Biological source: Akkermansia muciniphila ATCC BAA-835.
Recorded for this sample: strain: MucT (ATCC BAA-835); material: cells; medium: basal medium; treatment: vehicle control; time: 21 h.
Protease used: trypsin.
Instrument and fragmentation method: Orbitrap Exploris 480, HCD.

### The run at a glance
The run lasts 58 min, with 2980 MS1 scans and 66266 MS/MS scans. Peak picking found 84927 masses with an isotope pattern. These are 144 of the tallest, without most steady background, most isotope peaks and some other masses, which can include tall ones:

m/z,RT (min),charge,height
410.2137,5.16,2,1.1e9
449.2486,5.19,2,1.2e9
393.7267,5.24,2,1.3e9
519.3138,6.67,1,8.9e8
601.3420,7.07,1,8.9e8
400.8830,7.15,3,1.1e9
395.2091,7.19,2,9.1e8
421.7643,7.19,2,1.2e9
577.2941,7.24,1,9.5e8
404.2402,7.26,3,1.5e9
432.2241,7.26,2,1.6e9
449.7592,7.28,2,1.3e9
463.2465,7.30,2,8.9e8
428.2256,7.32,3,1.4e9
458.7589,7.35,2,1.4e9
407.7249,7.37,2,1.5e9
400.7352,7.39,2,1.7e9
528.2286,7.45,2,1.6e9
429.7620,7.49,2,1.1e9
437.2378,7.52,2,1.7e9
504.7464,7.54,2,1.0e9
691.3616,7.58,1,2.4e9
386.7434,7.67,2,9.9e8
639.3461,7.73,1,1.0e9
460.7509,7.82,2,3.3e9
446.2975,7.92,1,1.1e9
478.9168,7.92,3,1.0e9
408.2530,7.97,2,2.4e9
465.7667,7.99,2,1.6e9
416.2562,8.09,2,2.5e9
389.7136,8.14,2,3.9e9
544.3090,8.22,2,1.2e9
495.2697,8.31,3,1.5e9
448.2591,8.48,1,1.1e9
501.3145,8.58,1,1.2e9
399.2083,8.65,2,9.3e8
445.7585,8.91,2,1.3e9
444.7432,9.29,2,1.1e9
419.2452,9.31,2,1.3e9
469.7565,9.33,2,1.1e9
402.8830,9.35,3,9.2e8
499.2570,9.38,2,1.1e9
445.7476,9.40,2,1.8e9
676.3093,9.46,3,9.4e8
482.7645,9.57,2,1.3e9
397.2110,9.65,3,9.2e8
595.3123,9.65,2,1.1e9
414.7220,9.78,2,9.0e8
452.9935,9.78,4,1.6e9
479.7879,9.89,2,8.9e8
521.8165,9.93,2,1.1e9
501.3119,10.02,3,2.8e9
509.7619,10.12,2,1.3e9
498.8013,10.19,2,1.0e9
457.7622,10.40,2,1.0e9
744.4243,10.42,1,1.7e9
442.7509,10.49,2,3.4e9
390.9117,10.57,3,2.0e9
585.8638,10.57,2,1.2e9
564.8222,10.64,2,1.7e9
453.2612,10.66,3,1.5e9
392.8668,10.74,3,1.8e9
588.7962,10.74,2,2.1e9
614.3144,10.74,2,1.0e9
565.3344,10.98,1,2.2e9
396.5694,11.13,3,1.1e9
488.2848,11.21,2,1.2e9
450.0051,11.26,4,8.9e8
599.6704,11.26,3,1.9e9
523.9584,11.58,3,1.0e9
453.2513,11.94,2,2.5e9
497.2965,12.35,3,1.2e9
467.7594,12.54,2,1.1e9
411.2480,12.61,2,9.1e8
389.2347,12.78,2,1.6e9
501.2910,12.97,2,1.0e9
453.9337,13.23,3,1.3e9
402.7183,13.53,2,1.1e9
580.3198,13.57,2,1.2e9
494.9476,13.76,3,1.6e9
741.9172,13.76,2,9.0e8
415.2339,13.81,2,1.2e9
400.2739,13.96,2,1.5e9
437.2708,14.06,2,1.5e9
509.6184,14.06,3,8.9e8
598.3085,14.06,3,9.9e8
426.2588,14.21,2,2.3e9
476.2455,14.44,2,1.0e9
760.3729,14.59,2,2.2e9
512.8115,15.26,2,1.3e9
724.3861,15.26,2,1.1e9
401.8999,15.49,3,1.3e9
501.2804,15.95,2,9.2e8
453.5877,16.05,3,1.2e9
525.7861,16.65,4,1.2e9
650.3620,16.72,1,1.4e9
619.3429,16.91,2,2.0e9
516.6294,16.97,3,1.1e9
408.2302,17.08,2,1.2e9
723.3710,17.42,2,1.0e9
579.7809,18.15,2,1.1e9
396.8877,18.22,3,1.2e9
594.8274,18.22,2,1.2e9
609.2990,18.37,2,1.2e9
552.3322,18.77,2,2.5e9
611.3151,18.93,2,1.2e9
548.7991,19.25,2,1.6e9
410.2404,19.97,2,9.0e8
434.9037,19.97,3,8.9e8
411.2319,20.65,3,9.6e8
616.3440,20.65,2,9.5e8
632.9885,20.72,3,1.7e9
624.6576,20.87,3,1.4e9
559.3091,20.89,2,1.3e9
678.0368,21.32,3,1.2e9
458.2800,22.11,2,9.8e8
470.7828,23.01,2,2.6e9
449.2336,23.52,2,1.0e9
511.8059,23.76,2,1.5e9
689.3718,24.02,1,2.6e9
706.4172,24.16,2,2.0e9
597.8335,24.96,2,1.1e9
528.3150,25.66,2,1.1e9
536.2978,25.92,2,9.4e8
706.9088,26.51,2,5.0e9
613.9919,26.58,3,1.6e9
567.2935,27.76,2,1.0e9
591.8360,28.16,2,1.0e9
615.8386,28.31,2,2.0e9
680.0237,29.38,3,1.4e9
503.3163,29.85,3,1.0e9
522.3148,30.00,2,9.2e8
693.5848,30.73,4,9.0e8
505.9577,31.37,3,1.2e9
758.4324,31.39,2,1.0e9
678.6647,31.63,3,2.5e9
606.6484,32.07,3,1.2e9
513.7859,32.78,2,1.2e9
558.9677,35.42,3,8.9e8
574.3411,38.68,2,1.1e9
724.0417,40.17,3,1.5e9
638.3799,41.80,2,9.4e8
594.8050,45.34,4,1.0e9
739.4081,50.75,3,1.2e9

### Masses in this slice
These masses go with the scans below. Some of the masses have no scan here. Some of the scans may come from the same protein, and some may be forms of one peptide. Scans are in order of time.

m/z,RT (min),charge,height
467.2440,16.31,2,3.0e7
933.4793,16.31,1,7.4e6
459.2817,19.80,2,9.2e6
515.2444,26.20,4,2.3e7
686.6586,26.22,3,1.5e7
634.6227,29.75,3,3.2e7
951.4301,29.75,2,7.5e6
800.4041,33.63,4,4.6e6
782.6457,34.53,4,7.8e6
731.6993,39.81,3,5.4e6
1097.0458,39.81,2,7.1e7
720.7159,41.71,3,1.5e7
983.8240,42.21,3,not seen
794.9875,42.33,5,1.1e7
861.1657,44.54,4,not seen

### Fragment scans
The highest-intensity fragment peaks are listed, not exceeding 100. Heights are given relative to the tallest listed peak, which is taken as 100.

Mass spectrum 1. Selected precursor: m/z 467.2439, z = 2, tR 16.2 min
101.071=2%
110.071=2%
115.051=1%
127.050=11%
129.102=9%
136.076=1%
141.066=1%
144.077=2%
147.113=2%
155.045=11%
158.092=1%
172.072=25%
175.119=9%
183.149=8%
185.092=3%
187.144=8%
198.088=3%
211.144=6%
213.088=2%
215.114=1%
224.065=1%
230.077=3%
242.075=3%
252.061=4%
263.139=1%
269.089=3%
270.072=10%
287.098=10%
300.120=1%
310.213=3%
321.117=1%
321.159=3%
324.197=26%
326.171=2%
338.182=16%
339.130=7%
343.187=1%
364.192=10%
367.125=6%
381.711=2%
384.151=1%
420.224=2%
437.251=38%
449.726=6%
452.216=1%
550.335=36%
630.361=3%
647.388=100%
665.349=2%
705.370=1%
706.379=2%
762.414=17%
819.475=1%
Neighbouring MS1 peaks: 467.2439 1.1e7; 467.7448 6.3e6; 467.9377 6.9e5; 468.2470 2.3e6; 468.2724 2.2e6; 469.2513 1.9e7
Possible identities: {"GNDPIVYR": "firm"}
Source protein: Glutamine amidotransferase class-II (Amuc_0458, B2UNI4)
Peak annotations: 647.39 y5, 437.25 y3, 550.34 y4, 324.20 y5^2, 172.07 b2, 762.41 y6, 338.18 y2, 155.05 b2-NH3, 270.07 b3-NH3, 287.10 b3, 175.12 y1, 183.15 int PI-CO, 367.13 b4-NH3, 211.14 int PI, 630.36 y5-NH3, 321.16 y2-NH3, 230.08 int ND, 185.09 int DP-CO, 269.09 b3-H2O, 310.21 int PIV, 213.09 int DP, 144.08 a2, 381.71 y6^2, 326.17 int DPI, 420.22 y3-NH3, 384.15 b4, 136.08 imm. Y, 158.09 y1-NH3, 263.14 int VY

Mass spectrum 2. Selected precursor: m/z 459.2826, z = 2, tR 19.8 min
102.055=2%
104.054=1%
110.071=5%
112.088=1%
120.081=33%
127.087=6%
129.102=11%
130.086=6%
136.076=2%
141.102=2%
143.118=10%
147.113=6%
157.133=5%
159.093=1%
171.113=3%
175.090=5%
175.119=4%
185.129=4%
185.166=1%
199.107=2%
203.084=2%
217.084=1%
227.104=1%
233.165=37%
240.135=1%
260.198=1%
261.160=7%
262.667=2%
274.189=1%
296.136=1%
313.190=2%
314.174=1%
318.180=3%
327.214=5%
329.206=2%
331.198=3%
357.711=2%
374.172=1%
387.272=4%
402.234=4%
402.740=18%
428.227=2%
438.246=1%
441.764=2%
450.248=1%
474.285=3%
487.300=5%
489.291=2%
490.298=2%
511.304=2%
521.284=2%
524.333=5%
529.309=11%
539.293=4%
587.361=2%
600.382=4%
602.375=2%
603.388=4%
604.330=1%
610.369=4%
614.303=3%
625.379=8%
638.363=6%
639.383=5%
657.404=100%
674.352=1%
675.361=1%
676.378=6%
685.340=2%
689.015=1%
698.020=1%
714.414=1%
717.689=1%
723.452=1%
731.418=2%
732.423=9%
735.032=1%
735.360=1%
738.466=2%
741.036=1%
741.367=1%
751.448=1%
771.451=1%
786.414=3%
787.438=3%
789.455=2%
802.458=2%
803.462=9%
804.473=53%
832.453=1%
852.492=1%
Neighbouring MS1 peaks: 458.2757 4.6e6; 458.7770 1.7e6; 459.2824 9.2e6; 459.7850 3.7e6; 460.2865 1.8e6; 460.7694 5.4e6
Possible identities: {"KGITRTGGK": "fair"}
Source protein: Uncharacterized protein (CXU22_03890, A0A2N8HF86), if the peptide is right
Peak annotations: 657.40 b6, 129.10 y1-H2O, 732.42 y7, 261.16 y3, 130.09 y1-NH3, 147.11 y1, 639.38 b6-H2O, 357.71 b7^2, 329.21 b6^2, 789.46 y8, 112.09 imm. R-NH3, 771.45 b8, 714.41 b7

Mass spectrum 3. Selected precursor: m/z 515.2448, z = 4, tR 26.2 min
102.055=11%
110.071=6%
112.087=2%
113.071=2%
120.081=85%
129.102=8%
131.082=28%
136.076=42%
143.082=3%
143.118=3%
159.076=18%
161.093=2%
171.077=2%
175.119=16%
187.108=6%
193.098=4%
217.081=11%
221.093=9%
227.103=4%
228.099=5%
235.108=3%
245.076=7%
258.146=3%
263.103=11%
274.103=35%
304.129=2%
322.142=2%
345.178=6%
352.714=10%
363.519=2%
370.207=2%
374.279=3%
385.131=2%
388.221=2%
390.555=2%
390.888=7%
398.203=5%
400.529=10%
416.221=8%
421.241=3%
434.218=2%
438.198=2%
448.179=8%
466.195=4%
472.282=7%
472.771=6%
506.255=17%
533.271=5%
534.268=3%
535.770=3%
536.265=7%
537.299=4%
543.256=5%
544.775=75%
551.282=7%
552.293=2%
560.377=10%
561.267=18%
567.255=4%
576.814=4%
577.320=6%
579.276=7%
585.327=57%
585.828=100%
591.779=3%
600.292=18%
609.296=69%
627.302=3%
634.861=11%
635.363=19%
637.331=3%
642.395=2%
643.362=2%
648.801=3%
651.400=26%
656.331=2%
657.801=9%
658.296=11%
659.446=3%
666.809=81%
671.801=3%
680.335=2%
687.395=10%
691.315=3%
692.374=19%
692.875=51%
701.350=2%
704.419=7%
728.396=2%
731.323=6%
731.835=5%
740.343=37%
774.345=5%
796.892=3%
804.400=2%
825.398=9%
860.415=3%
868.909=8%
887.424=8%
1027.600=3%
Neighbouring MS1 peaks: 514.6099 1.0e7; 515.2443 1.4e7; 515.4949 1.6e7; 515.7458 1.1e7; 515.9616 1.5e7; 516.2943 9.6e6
Possible identities: {"YGTSGLFDEGSCHPYLRR": "firm"}
Source protein: Glutamine amidotransferase class-II (Amuc_0458, B2UNI4)
Peak annotations: 120.08 imm. F, 666.81 y11^2, 544.78 y9^2, 609.30 y10^2, 136.08 imm. Y, 740.34 y12^2, 274.10 int EGS, 131.08 int GT-CO, 159.08 int GT, 600.29 y10-H2O^2, 561.27 b6-H2O, 175.12 y1, 263.10 int FD, 102.06 imm. E, 658.30 y11-NH3^2, 352.71 y5^2, 687.40 y5-NH3, 825.40 y14^2, 221.09 b2, 657.80 y11-H2O^2, 868.91 y15^2, 448.18 b5-H2O, 536.27 y9-NH3^2, 704.42 y5, 551.28 a6, 579.28 b6, 110.07 imm. H, 731.84 y12-NH3^2, 193.10 a2, 466.20 b5, 258.15 int SGL, 421.24 y6^2, 535.77 y9-H2O^2, 796.89 y13^2, 235.11 int FD-CO, 438.20 a5, 363.52 y9^3, 112.09 imm. R-NH3, 322.14 b3, 385.13 int GSCH, 304.13 b3-H2O
Likely also present: DEPRFELVSVVKK (3+, m/z 515.96): 245.08 b2, 374.28 y3, 560.38 y5, 659.45 y6, 774.35 b6, 887.42 b7

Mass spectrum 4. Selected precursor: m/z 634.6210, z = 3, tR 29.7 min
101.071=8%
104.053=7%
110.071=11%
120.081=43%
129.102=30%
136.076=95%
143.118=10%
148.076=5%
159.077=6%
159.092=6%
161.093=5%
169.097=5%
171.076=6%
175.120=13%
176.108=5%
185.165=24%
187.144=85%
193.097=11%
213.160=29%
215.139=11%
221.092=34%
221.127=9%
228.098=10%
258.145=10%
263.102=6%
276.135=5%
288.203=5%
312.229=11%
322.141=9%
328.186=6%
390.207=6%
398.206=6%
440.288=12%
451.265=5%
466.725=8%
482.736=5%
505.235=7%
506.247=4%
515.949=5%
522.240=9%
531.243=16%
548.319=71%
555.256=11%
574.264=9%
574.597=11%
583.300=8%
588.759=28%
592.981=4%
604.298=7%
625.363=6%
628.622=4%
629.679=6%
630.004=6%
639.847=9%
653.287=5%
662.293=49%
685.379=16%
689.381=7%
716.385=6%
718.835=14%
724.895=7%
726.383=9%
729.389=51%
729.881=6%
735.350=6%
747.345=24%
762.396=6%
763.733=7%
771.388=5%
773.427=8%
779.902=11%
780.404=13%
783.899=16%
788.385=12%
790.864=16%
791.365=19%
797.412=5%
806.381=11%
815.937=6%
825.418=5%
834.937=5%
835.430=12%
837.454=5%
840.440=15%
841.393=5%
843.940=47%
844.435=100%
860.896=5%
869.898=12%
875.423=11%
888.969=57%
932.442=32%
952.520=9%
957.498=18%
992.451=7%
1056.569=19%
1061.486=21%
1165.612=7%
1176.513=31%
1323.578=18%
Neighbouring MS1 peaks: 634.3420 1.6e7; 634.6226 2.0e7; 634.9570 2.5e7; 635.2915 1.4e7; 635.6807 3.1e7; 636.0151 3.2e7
Relative to scan 3, the neutral mass is about 156.11 Da lighter. Recurring here: that scan's b2, b3 and y1. Shifted by that mass, divided by the ion's charge: scan 3's y5 to 548.32 (y4 here), y9^2 to 466.73 (y8^2 here), y10^2 to 531.24 (y9^2 here), y11^2 to 588.76 (y10^2 here), y12^2 to 662.29 (y11^2 here).
Possible identities: {"YGTSGLFDEGSCHPYLR": "firm"}
Source protein: Glutamine amidotransferase class-II (Amuc_0458, B2UNI4)
Peak annotations: 136.08 imm. Y, 548.32 y4, 662.29 y11^2, 120.08 imm. F, 221.09 b2, 932.44 y8, 1176.51 y10, 588.76 y10^2, 747.35 y13^2, 1061.49 y9, 791.37 y14^2 13C, 1323.58 y11, 531.24 y9^2, 790.86 y14^2, 685.38 y5, 718.84 y12^2, 175.12 y1, 788.39 y6, 869.90 y16^2, 193.10 a2, 110.07 imm. H, 875.42 y7, 258.15 int SGL, 522.24 y9-H2O^2, 322.14 b3, 466.73 y8^2, 263.10 int FD, 159.08 int GT, 860.90 y16-H2O^2, 451.27 y3, 288.20 y2, 841.39 y15^2, 653.29 y11-H2O^2, 628.62 parent-H2O^3

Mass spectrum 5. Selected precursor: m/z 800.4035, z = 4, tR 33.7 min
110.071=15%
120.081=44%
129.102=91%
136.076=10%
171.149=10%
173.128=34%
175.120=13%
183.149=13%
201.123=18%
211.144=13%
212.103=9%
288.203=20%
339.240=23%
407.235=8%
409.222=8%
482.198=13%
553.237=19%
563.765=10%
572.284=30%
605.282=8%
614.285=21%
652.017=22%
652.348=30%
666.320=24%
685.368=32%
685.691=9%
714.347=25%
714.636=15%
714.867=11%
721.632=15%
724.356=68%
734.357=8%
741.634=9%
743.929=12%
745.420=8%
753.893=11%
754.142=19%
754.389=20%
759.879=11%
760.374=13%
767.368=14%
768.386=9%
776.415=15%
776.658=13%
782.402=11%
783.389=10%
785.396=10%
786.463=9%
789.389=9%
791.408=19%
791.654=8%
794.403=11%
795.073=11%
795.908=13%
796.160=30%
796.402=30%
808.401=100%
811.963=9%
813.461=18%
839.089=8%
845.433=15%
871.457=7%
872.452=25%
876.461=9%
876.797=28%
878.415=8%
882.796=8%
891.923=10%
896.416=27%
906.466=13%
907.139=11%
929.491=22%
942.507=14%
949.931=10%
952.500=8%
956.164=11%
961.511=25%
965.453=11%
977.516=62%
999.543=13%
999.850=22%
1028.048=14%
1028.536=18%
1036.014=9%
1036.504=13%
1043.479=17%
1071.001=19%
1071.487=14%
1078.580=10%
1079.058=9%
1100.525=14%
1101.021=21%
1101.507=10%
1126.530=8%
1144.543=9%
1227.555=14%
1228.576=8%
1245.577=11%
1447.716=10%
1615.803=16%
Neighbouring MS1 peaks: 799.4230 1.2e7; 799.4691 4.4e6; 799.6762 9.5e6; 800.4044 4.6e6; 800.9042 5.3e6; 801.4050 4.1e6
Possible identities: {"ADGTHAITEFTTPLKPAPC(pam)SFEKIYFSR": "fair"}
Source protein: Glutamine amidotransferase class-II (Amuc_0458, B2UNI4), if the peptide is right
Peak annotations: 808.40 y13^2, 724.36 y11^2, 977.52 y16^2, 120.08 imm. F, 685.37 y5, 652.35 y16^3 13C, 796.16 parent-NH3^4, 572.28 y4, 896.42 b9, 872.45 y14^2, 666.32 b7, 339.24 int PLK, 652.02 y16^3, 614.29 b12-H2O^2, 754.39 y26^4 13C2, 754.14 y26^4 13C, 553.24 b6, 813.46 y6, 1043.48 b10, 1615.80 y13, 110.07 imm. H, 1028.05 y17^2, 1227.56 b12-H2O, 942.51 y7, 767.37 b8, 482.20 b5, 211.14 int PL, 175.12 y1, 183.15 int PL-CO, 795.91 parent-H2O^4, 760.37 y12^2 13C, 906.47 y23^3, 759.88 y12^2, 1245.58 b12, 753.89 y26^4, 563.77 b11-H2O^2, 783.39 b15-H2O^2, 136.08 imm. Y, 1447.72 y11, 1078.58 y18^2, 876.46 b17^2, 685.69 y17^3, 1144.54 b11, 409.22 y3, 1126.53 b11-H2O, 407.24 y6^2, 878.42 b9-H2O, 882.80 y22^3

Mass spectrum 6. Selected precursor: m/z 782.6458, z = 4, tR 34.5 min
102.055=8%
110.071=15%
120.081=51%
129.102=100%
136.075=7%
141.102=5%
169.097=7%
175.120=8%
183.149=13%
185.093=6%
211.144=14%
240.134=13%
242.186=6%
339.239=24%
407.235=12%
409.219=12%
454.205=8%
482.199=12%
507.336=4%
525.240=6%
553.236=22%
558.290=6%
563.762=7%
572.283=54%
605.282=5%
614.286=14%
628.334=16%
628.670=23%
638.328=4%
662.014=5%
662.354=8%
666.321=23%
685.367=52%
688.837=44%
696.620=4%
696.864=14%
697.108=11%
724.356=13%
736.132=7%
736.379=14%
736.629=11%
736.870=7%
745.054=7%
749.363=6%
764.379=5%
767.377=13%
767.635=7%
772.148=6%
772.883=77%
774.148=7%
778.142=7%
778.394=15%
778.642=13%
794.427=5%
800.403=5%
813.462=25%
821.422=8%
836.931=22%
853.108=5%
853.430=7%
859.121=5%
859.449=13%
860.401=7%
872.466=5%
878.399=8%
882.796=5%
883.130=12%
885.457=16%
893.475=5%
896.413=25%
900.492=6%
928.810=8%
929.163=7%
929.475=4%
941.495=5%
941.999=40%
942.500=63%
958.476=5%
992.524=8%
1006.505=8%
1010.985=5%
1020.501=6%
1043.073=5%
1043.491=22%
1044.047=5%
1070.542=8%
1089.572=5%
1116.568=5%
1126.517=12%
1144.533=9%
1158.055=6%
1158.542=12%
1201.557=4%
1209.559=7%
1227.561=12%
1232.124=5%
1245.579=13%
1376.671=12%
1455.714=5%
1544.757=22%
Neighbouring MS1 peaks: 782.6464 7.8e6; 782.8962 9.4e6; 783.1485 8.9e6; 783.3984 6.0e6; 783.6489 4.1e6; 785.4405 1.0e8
Possible identities: {"ADGTHAITEFTTPLKPAPCSFEKIYFSR": "firm"}
Source protein: Glutamine amidotransferase class-II (Amuc_0458, B2UNI4)
Peak annotations: 772.88 y13^2, 942.50 y7, 572.28 y4, 685.37 y5, 120.08 imm. F, 688.84 y11^2, 942.00 y16^2, 896.41 b9, 813.46 y6, 339.24 int PLK, 628.67 y16^3 13C, 666.32 b7, 553.24 b6, 1043.49 b10, 836.93 y14^2, 1544.76 y13, 628.33 y16^3, 778.39 parent-NH3^4, 110.07 imm. H, 736.38 y26^4 13C, 614.29 b12-H2O^2, 211.14 int PL, 767.38 b8, 183.15 int PL-CO, 778.64 parent-NH3^4 13C, 724.36 y12^2, 859.45 y22^3 13C, 1245.58 b12, 482.20 b5, 1227.56 b12-H2O, 409.22 y3, 883.13 y23^3 13C, 1126.52 b11-H2O, 1376.67 y11, 407.24 y6^2, 736.63 y26^4 13C2, 1144.53 b11, 102.06 imm. E, 878.40 b9-H2O, 175.12 y1, 821.42 y21^3, 992.52 y17^2, 454.21 a5, 662.35 y17^3 13C, 563.76 b11-H2O^2, 136.08 imm. Y, 778.14 parent-H2O^4, 736.13 y26^4, 169.10 int PA, 1158.06 b22^2, 242.19 int LK, 558.29 y14^3, 749.36 b8-H2O, 525.24 a6, 882.80 y23^3, 662.01 y17^3, 859.12 y22^3, 1455.71 b14, 141.10 int PA-CO, 1010.99 b20-H2O^2, 1089.57 y8, 893.48 y15^2, 638.33 a7

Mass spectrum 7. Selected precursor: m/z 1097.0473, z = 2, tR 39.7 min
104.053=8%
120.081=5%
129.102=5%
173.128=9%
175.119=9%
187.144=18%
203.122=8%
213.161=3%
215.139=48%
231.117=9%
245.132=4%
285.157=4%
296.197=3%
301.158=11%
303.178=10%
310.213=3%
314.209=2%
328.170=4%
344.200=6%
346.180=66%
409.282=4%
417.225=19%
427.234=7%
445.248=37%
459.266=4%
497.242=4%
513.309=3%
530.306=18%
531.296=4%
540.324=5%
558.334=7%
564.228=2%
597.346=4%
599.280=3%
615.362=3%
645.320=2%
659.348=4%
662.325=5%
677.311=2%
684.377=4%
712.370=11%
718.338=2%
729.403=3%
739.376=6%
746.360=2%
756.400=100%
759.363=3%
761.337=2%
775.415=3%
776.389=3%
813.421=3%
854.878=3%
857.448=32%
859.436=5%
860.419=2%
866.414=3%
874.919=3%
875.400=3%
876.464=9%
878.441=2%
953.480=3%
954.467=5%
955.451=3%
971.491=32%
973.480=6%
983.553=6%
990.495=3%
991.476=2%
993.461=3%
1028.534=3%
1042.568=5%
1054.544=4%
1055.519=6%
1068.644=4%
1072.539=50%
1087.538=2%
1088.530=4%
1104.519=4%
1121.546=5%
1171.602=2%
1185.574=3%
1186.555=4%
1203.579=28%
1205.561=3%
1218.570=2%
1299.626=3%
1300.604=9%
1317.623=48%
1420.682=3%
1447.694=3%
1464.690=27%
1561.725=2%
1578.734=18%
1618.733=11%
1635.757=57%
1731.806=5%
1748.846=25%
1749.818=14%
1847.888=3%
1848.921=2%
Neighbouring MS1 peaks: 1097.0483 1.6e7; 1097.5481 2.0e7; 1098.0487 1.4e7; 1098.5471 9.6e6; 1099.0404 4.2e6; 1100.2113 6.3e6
Possible identities: {"TLMVLGNFNMTNTPELNQR": "firm"}
Source protein: Glutamine amidotransferase class-II (Amuc_0458, B2UNI4)
Peak annotations: 756.40 y6, 346.18 b3, 1635.76 y14, 1072.54 y9, 215.14 b2, 1317.62 y11, 445.25 b4, 971.49 y8, 857.45 y7, 1203.58 y10, 1464.69 y12, 1748.85 y15, 417.23 y3, 1578.73 y13, 187.14 a2, 530.31 y4, 1618.73 y14-NH3, 712.37 b7-NH3, 303.18 y2, 175.12 y1, 1300.60 y11-NH3, 876.46 b8, 231.12 int MV, 203.12 int MV-CO, 104.05 imm. M, 558.33 b5, 427.23 b4-H2O, 344.20 int LMV, 1055.52 y9-NH3, 739.38 y6-NH3, 973.48 b9-NH3, 1731.81 y15-NH3, 540.32 b5-H2O, 859.44 b8-NH3, 1121.55 b10, 954.47 y8-NH3, 120.08 imm. F, 328.17 b3-H2O, 1088.53 parent-NH3^2, 659.35 y5, 597.35 b6-H2O, 245.13 int LM, 1104.52 b10-NH3, 1186.56 y10-NH3, 285.16 int LGN, 874.92 y15^2, 866.41 y15-NH3^2, 729.40 b7, 1205.56 b11-NH3, 953.48 y8-H2O, 1185.57 y10-H2O, 213.16 int VL

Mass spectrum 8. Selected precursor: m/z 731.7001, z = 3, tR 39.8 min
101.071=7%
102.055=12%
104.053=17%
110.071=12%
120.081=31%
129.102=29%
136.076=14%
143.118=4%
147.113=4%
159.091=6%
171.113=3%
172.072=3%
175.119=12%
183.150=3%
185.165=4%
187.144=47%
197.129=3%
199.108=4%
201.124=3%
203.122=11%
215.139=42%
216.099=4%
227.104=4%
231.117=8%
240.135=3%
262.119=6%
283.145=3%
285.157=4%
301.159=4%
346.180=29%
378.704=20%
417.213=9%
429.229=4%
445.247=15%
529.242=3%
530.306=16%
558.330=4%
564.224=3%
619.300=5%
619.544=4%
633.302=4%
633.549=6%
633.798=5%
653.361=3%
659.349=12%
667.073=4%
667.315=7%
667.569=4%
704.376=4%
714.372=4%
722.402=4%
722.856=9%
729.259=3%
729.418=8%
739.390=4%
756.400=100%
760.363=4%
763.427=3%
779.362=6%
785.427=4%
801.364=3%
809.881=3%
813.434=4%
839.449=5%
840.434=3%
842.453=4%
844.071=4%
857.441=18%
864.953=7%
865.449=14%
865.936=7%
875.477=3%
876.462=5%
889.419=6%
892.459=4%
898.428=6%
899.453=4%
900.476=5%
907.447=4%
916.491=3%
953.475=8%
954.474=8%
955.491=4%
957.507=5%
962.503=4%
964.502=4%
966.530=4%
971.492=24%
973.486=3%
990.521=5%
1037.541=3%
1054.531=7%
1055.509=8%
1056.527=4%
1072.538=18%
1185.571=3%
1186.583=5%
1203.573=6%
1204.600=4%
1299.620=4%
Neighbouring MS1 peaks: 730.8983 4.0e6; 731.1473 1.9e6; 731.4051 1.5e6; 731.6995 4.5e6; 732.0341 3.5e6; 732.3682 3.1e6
The same neutral mass as scan 7, in a different charge state and at about the same time. Shared peaks include that scan's y1, y4, y5, y6, y7, y8, y9 and y10.
Possible identities: {"TLMVLGNFNMTNTPELNQR": "firm"}
Source protein: Glutamine amidotransferase class-II (Amuc_0458, B2UNI4)
Peak annotations: 756.40 y6, 187.14 a2, 215.14 b2, 120.08 imm. F, 346.18 b3, 971.49 y8, 378.70 y6^2, 857.44 y7, 1072.54 y9, 104.05 imm. M, 530.31 y4, 445.25 b4, 102.06 imm. E, 175.12 y1, 659.35 y5, 203.12 int MV-CO, 417.21 y3, 1055.51 y9-NH3, 954.47 y8-NH3, 231.12 int MV, 953.48 y8-H2O, 1054.53 y9-H2O, 101.07 imm. Q, 1203.57 y10, 262.12 int NF, 839.45 y7-H2O, 876.46 b8, 990.52 b9, 429.23 y7^2, 216.10 int TN, 199.11 int TP, 227.10 int PE, 285.16 int LGN, 143.12 int LG-CO, 558.33 b5, 1299.62 y11-H2O, 1204.60 b11-H2O, 171.11 int LG, 973.49 b9-NH3, 172.07 int GN, 840.43 y7-NH3, 197.13 b2-H2O, 1185.57 y10-H2O

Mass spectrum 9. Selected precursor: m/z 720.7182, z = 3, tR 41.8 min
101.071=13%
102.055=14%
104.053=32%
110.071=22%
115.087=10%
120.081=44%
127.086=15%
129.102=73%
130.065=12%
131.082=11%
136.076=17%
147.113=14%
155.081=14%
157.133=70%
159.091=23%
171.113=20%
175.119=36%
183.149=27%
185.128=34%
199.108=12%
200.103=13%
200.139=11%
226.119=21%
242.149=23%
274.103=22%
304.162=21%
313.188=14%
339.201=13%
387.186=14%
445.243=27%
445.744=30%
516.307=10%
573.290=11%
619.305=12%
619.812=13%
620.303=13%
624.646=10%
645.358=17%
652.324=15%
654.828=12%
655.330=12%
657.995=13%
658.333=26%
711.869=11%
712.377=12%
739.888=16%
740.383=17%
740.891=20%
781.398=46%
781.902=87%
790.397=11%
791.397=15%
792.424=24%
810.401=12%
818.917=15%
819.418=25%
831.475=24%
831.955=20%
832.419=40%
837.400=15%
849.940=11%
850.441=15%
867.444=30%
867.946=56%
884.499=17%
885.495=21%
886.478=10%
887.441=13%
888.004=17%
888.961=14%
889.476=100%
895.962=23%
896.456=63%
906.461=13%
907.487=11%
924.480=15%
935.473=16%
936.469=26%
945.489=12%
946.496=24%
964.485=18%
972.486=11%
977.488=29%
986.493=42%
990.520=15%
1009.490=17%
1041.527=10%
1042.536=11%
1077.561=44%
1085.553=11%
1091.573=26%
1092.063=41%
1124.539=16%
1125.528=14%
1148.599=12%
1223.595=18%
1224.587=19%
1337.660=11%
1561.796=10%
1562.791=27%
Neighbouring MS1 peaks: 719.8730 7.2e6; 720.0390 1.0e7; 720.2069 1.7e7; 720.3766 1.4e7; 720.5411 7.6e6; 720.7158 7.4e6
Possible identities: {"ALGAALTPQ(deam)IVDSLEDRFDK": "fair"}
Source protein: Glutamine amidotransferase class-II (Amuc_0458, B2UNI4), if the peptide is right
Peak annotations: 781.90 y13^2, 129.10 y1-H2O, 157.13 a2, 867.95 b17-NH3^2, 120.08 imm. F, 832.42 y14^2, 185.13 b2, 867.44 b17-H2O^2, 1562.79 y13, 242.15 b3, 1223.60 y10, 1009.49 y8, 1124.54 y9, 924.48 y16^2, 147.11 y1, 102.06 imm. E, 888.96 y15^2, 313.19 b4, 200.10 int GAA

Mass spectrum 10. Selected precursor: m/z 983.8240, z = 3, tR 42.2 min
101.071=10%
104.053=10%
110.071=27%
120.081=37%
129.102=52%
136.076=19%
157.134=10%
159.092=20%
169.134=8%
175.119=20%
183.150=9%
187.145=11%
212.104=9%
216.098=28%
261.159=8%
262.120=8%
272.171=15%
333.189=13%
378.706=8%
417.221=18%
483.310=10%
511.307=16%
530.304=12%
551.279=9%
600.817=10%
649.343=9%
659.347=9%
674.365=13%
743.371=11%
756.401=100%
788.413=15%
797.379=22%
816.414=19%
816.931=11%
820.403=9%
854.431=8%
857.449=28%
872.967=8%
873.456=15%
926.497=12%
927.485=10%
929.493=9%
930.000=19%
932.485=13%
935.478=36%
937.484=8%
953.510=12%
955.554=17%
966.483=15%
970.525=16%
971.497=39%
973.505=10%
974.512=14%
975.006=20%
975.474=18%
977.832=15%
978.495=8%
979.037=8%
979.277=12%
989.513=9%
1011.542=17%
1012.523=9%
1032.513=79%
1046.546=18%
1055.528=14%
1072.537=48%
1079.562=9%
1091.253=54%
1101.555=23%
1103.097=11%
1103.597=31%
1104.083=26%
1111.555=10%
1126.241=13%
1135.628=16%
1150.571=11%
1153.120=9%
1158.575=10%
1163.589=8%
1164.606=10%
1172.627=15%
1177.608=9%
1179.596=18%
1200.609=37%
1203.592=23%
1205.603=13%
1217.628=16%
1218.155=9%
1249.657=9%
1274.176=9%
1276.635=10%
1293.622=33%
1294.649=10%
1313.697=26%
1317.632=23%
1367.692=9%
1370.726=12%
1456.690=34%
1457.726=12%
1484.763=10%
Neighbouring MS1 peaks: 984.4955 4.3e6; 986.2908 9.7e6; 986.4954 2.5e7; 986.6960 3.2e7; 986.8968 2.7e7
Possible identities: {"TNWPTRTLMVLGNFNMTNTPELNQR isolated at M+1": "firm"}
Source protein: Glutamine amidotransferase class-II (Amuc_0458, B2UNI4)
Peak annotations: 756.40 y6, 1072.54 y9, 971.50 y8, 1200.61 b10, 120.08 imm. F, 216.10 b2, 857.45 y7, 1313.70 b11, 1101.56 b9, 1203.59 y10, 1317.63 y11, 159.09 imm. W, 175.12 y1, 816.41 b14^2, 417.22 y3, 970.53 b8, 1172.63 a10, 873.46 b15^2, 977.83 parent-NH3^3, 1055.53 y9-NH3, 530.30 y4, 1370.73 b12, 104.05 imm. M, 600.82 b10^2, 1484.76 b13, 101.07 imm. Q, 551.28 b9^2, 659.35 y5, 378.71 y6^2

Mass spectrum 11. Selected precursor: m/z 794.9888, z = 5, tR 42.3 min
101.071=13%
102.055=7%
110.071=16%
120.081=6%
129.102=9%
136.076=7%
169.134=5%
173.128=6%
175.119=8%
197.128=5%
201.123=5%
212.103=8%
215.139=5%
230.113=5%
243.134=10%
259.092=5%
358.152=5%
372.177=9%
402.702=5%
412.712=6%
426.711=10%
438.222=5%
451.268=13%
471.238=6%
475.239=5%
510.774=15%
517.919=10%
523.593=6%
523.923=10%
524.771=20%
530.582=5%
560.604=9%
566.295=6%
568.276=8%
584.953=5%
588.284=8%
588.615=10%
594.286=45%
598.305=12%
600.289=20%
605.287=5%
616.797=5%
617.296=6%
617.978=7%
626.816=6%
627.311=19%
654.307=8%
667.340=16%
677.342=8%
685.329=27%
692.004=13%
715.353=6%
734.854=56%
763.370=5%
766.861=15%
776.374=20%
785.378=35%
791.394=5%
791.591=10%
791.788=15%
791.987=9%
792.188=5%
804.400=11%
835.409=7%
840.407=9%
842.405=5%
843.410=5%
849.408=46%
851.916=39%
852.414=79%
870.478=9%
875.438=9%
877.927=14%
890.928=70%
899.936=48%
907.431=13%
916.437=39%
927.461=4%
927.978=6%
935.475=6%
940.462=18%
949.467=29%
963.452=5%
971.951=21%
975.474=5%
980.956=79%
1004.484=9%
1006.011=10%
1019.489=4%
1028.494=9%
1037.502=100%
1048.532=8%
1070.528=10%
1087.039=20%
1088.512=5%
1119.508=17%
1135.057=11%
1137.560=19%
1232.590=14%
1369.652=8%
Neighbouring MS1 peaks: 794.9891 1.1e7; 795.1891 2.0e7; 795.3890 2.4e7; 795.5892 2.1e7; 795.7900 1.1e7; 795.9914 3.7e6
Possible identities: {"MIERGQHPVFGTDTQTVLEEIGYHLDEAHTDLYR": "firm"}
Source protein: Glutamine amidotransferase class-II (Amuc_0458, B2UNI4)
Peak annotations: 1037.50 y17^2, 852.41 b7, 980.96 y16^2, 890.93 b16-H2O^2, 734.85 b13^2, 899.94 b16^2, 849.41 b15^2, 916.44 y15^2, 851.92 y14^2, 785.38 b14^2, 949.47 b8, 685.33 y11^2, 971.95 y16-H2O^2, 524.77 b9^2, 1087.04 y18^2, 600.29 b16^3, 776.37 b14-H2O^2, 1137.56 y19^2, 940.46 b17-H2O^2, 1119.51 y9, 667.34 y5, 110.07 imm. H, 791.79 parent-NH3^5 13C, 766.86 y12^2, 1232.59 y10, 692.00 y17^3, 451.27 y3, 101.07 imm. Q, 907.43 y15-H2O^2, 598.31 b10^2, 804.40 y6, 1135.06 b20^2, 243.13 int IE, 426.71 b7^2, 1070.53 b19^2, 523.92 b14^3, 1006.01 b18^2, 791.59 parent-NH3^5, 372.18 int LEE, 840.41 b15-H2O^2, 1028.49 y17-H2O^2, 1004.48 y8, 875.44 y7, 791.99 parent-NH3^5 13C2, 1048.53 b9, 1369.65 y11, 212.10 int TQ-H2O, 568.28 y14^3, 677.34 b12^2, 654.31 y16^3, 175.12 y1, 136.08 imm. Y, 102.06 imm. E, 715.35 b6, 173.13 int TV-CO, 626.82 b11^2, 617.30 int PVFGTD, 566.30 y4, 120.08 imm. F, 471.24 int IGYH, 843.41 y14-NH3^2, 215.14 int IE-CO, 791.39 parent-H2O^5, 438.22 y7^2, 230.11 int TQ, 169.13 int PV-CO, 530.58 y13^3, 197.13 int PV, 201.12 int TV, 616.80 y10^2, 358.15 int GYH, 402.70 y6^2, 259.09 int EE, 792.19 parent-NH3^5 13C3, 475.24 b8^2

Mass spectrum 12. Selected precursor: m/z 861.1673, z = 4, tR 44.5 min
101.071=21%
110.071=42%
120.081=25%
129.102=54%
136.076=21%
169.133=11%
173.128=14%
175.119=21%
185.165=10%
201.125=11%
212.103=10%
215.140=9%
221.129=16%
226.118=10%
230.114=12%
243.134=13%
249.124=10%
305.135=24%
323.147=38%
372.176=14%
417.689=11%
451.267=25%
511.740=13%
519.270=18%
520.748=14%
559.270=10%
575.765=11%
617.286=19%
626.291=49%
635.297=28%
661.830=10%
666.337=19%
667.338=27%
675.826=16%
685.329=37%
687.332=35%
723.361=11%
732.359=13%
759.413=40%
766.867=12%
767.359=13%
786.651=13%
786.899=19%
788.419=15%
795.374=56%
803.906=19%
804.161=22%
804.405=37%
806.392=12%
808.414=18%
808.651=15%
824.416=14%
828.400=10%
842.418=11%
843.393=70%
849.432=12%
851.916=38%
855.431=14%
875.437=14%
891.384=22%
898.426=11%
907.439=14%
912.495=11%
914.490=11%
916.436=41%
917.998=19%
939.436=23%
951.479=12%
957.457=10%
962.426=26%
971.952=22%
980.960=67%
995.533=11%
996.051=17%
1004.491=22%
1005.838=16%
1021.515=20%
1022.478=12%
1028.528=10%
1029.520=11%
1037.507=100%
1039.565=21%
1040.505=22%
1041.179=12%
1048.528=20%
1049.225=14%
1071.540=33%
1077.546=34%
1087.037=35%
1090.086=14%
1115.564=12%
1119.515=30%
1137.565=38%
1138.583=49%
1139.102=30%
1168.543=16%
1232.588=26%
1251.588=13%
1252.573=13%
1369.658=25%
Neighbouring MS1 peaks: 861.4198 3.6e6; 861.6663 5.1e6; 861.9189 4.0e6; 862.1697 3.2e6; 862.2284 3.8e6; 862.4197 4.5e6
Compared with scan 11, this peptide measures about 529.27 Da lighter. Recurring here: scan 11's y11^2, y12^2, y14^2, y15^2, y16^2, y17^2, y18^2 and y19^2. Shifted by that mass, divided by the ion's charge: that scan's b7 to 323.15 (b3 here), b9 to 519.27 (b5 here), b14^2 to 520.75 (b10^2 here), b16^2 to 635.30 (b12^2 here).
Possible identities: {"GQHPVFGTDTQTVLEEIGYHLDEAHTDLYR": "firm"}
Source protein: Glutamine amidotransferase class-II (Amuc_0458, B2UNI4)
Peak annotations: 1037.51 y17^2, 843.39 y14-NH3^2, 980.96 y16^2, 795.37 y13^2, 626.29 b12-H2O^2, 110.07 imm. H, 916.44 y15^2, 1137.57 y19^2, 323.15 b3, 851.92 y14^2, 685.33 y11^2, 804.41 y6, 1087.04 y18^2, 1119.52 y9, 635.30 b12^2, 667.34 y5, 1232.59 y10, 120.08 imm. F, 451.27 y3, 1369.66 y11, 305.14 b3-H2O, 939.44 b9, 1004.49 y8, 971.95 y16-H2O^2, 1040.51 y27^3, 175.12 y1, 101.07 imm. Q, 136.08 imm. Y, 666.34 b6, 519.27 b5, 675.83 b13-H2O^2, 1168.54 b11, 875.44 y7, 173.13 int TV-CO, 907.44 y15-H2O^2, 372.18 int LEE, 520.75 b10^2, 824.42 b8, 511.74 b10-H2O^2, 1252.57 b12-NH3, 1251.59 b12-H2O, 243.13 int LE, 732.36 b14-H2O^2, 230.11 int TQ, 806.39 b8-H2O, 766.87 y12^2, 1022.48 b10-H2O, 575.77 b11-H2O^2, 723.36 b7, 201.13 int TV, 212.10 int TQ-H2O, 215.14 int LE-CO

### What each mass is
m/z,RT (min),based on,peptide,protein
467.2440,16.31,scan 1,GNDPIVYR,Glutamine amidotransferase class-II (B2UNI4)
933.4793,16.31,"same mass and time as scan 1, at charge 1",GNDPIVYR,Glutamine amidotransferase class-II (B2UNI4)
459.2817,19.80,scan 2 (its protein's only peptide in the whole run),KGITRTGGK (uncertain),"Uncharacterized protein (A0A2N8HF86), if the peptide is right (rests on one peptide)"
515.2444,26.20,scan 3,YGTSGLFDEGSCHPYLRR,Glutamine amidotransferase class-II (B2UNI4)
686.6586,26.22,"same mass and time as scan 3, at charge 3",YGTSGLFDEGSCHPYLRR,Glutamine amidotransferase class-II (B2UNI4)
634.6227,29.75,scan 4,YGTSGLFDEGSCHPYLR,Glutamine amidotransferase class-II (B2UNI4)
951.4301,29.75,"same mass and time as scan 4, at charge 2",YGTSGLFDEGSCHPYLR,Glutamine amidotransferase class-II (B2UNI4)
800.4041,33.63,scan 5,ADGTHAITEFTTPLKPAPC(pam)SFEKIYFSR (uncertain),"Glutamine amidotransferase class-II (B2UNI4), if the peptide is right"
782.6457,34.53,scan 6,ADGTHAITEFTTPLKPAPCSFEKIYFSR,Glutamine amidotransferase class-II (B2UNI4)
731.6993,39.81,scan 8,TLMVLGNFNMTNTPELNQR,Glutamine amidotransferase class-II (B2UNI4)
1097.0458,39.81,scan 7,TLMVLGNFNMTNTPELNQR,Glutamine amidotransferase class-II (B2UNI4)
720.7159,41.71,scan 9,ALGAALTPQ(deam)IVDSLEDRFDK (uncertain),"Glutamine amidotransferase class-II (B2UNI4), if the peptide is right"
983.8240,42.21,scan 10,TNWPTRTLMVLGNFNMTNTPELNQR isolated at M+1,Glutamine amidotransferase class-II (B2UNI4)
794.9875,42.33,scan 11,MIERGQHPVFGTDTQTVLEEIGYHLDEAHTDLYR,Glutamine amidotransferase class-II (B2UNI4)
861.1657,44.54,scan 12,GQHPVFGTDTQTVLEEIGYHLDEAHTDLYR,Glutamine amidotransferase class-II (B2UNI4)

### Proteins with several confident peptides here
- Scans 1, 3, 4, 6, 7, 8, 10, 11 and 12: 8 peptides of Glutamine amidotransferase class-II (Amuc_0458, B2UNI4). These scans cover residues 124-200 and 302-337 of its 639 residues. Scans 5 and 9 may belong here too.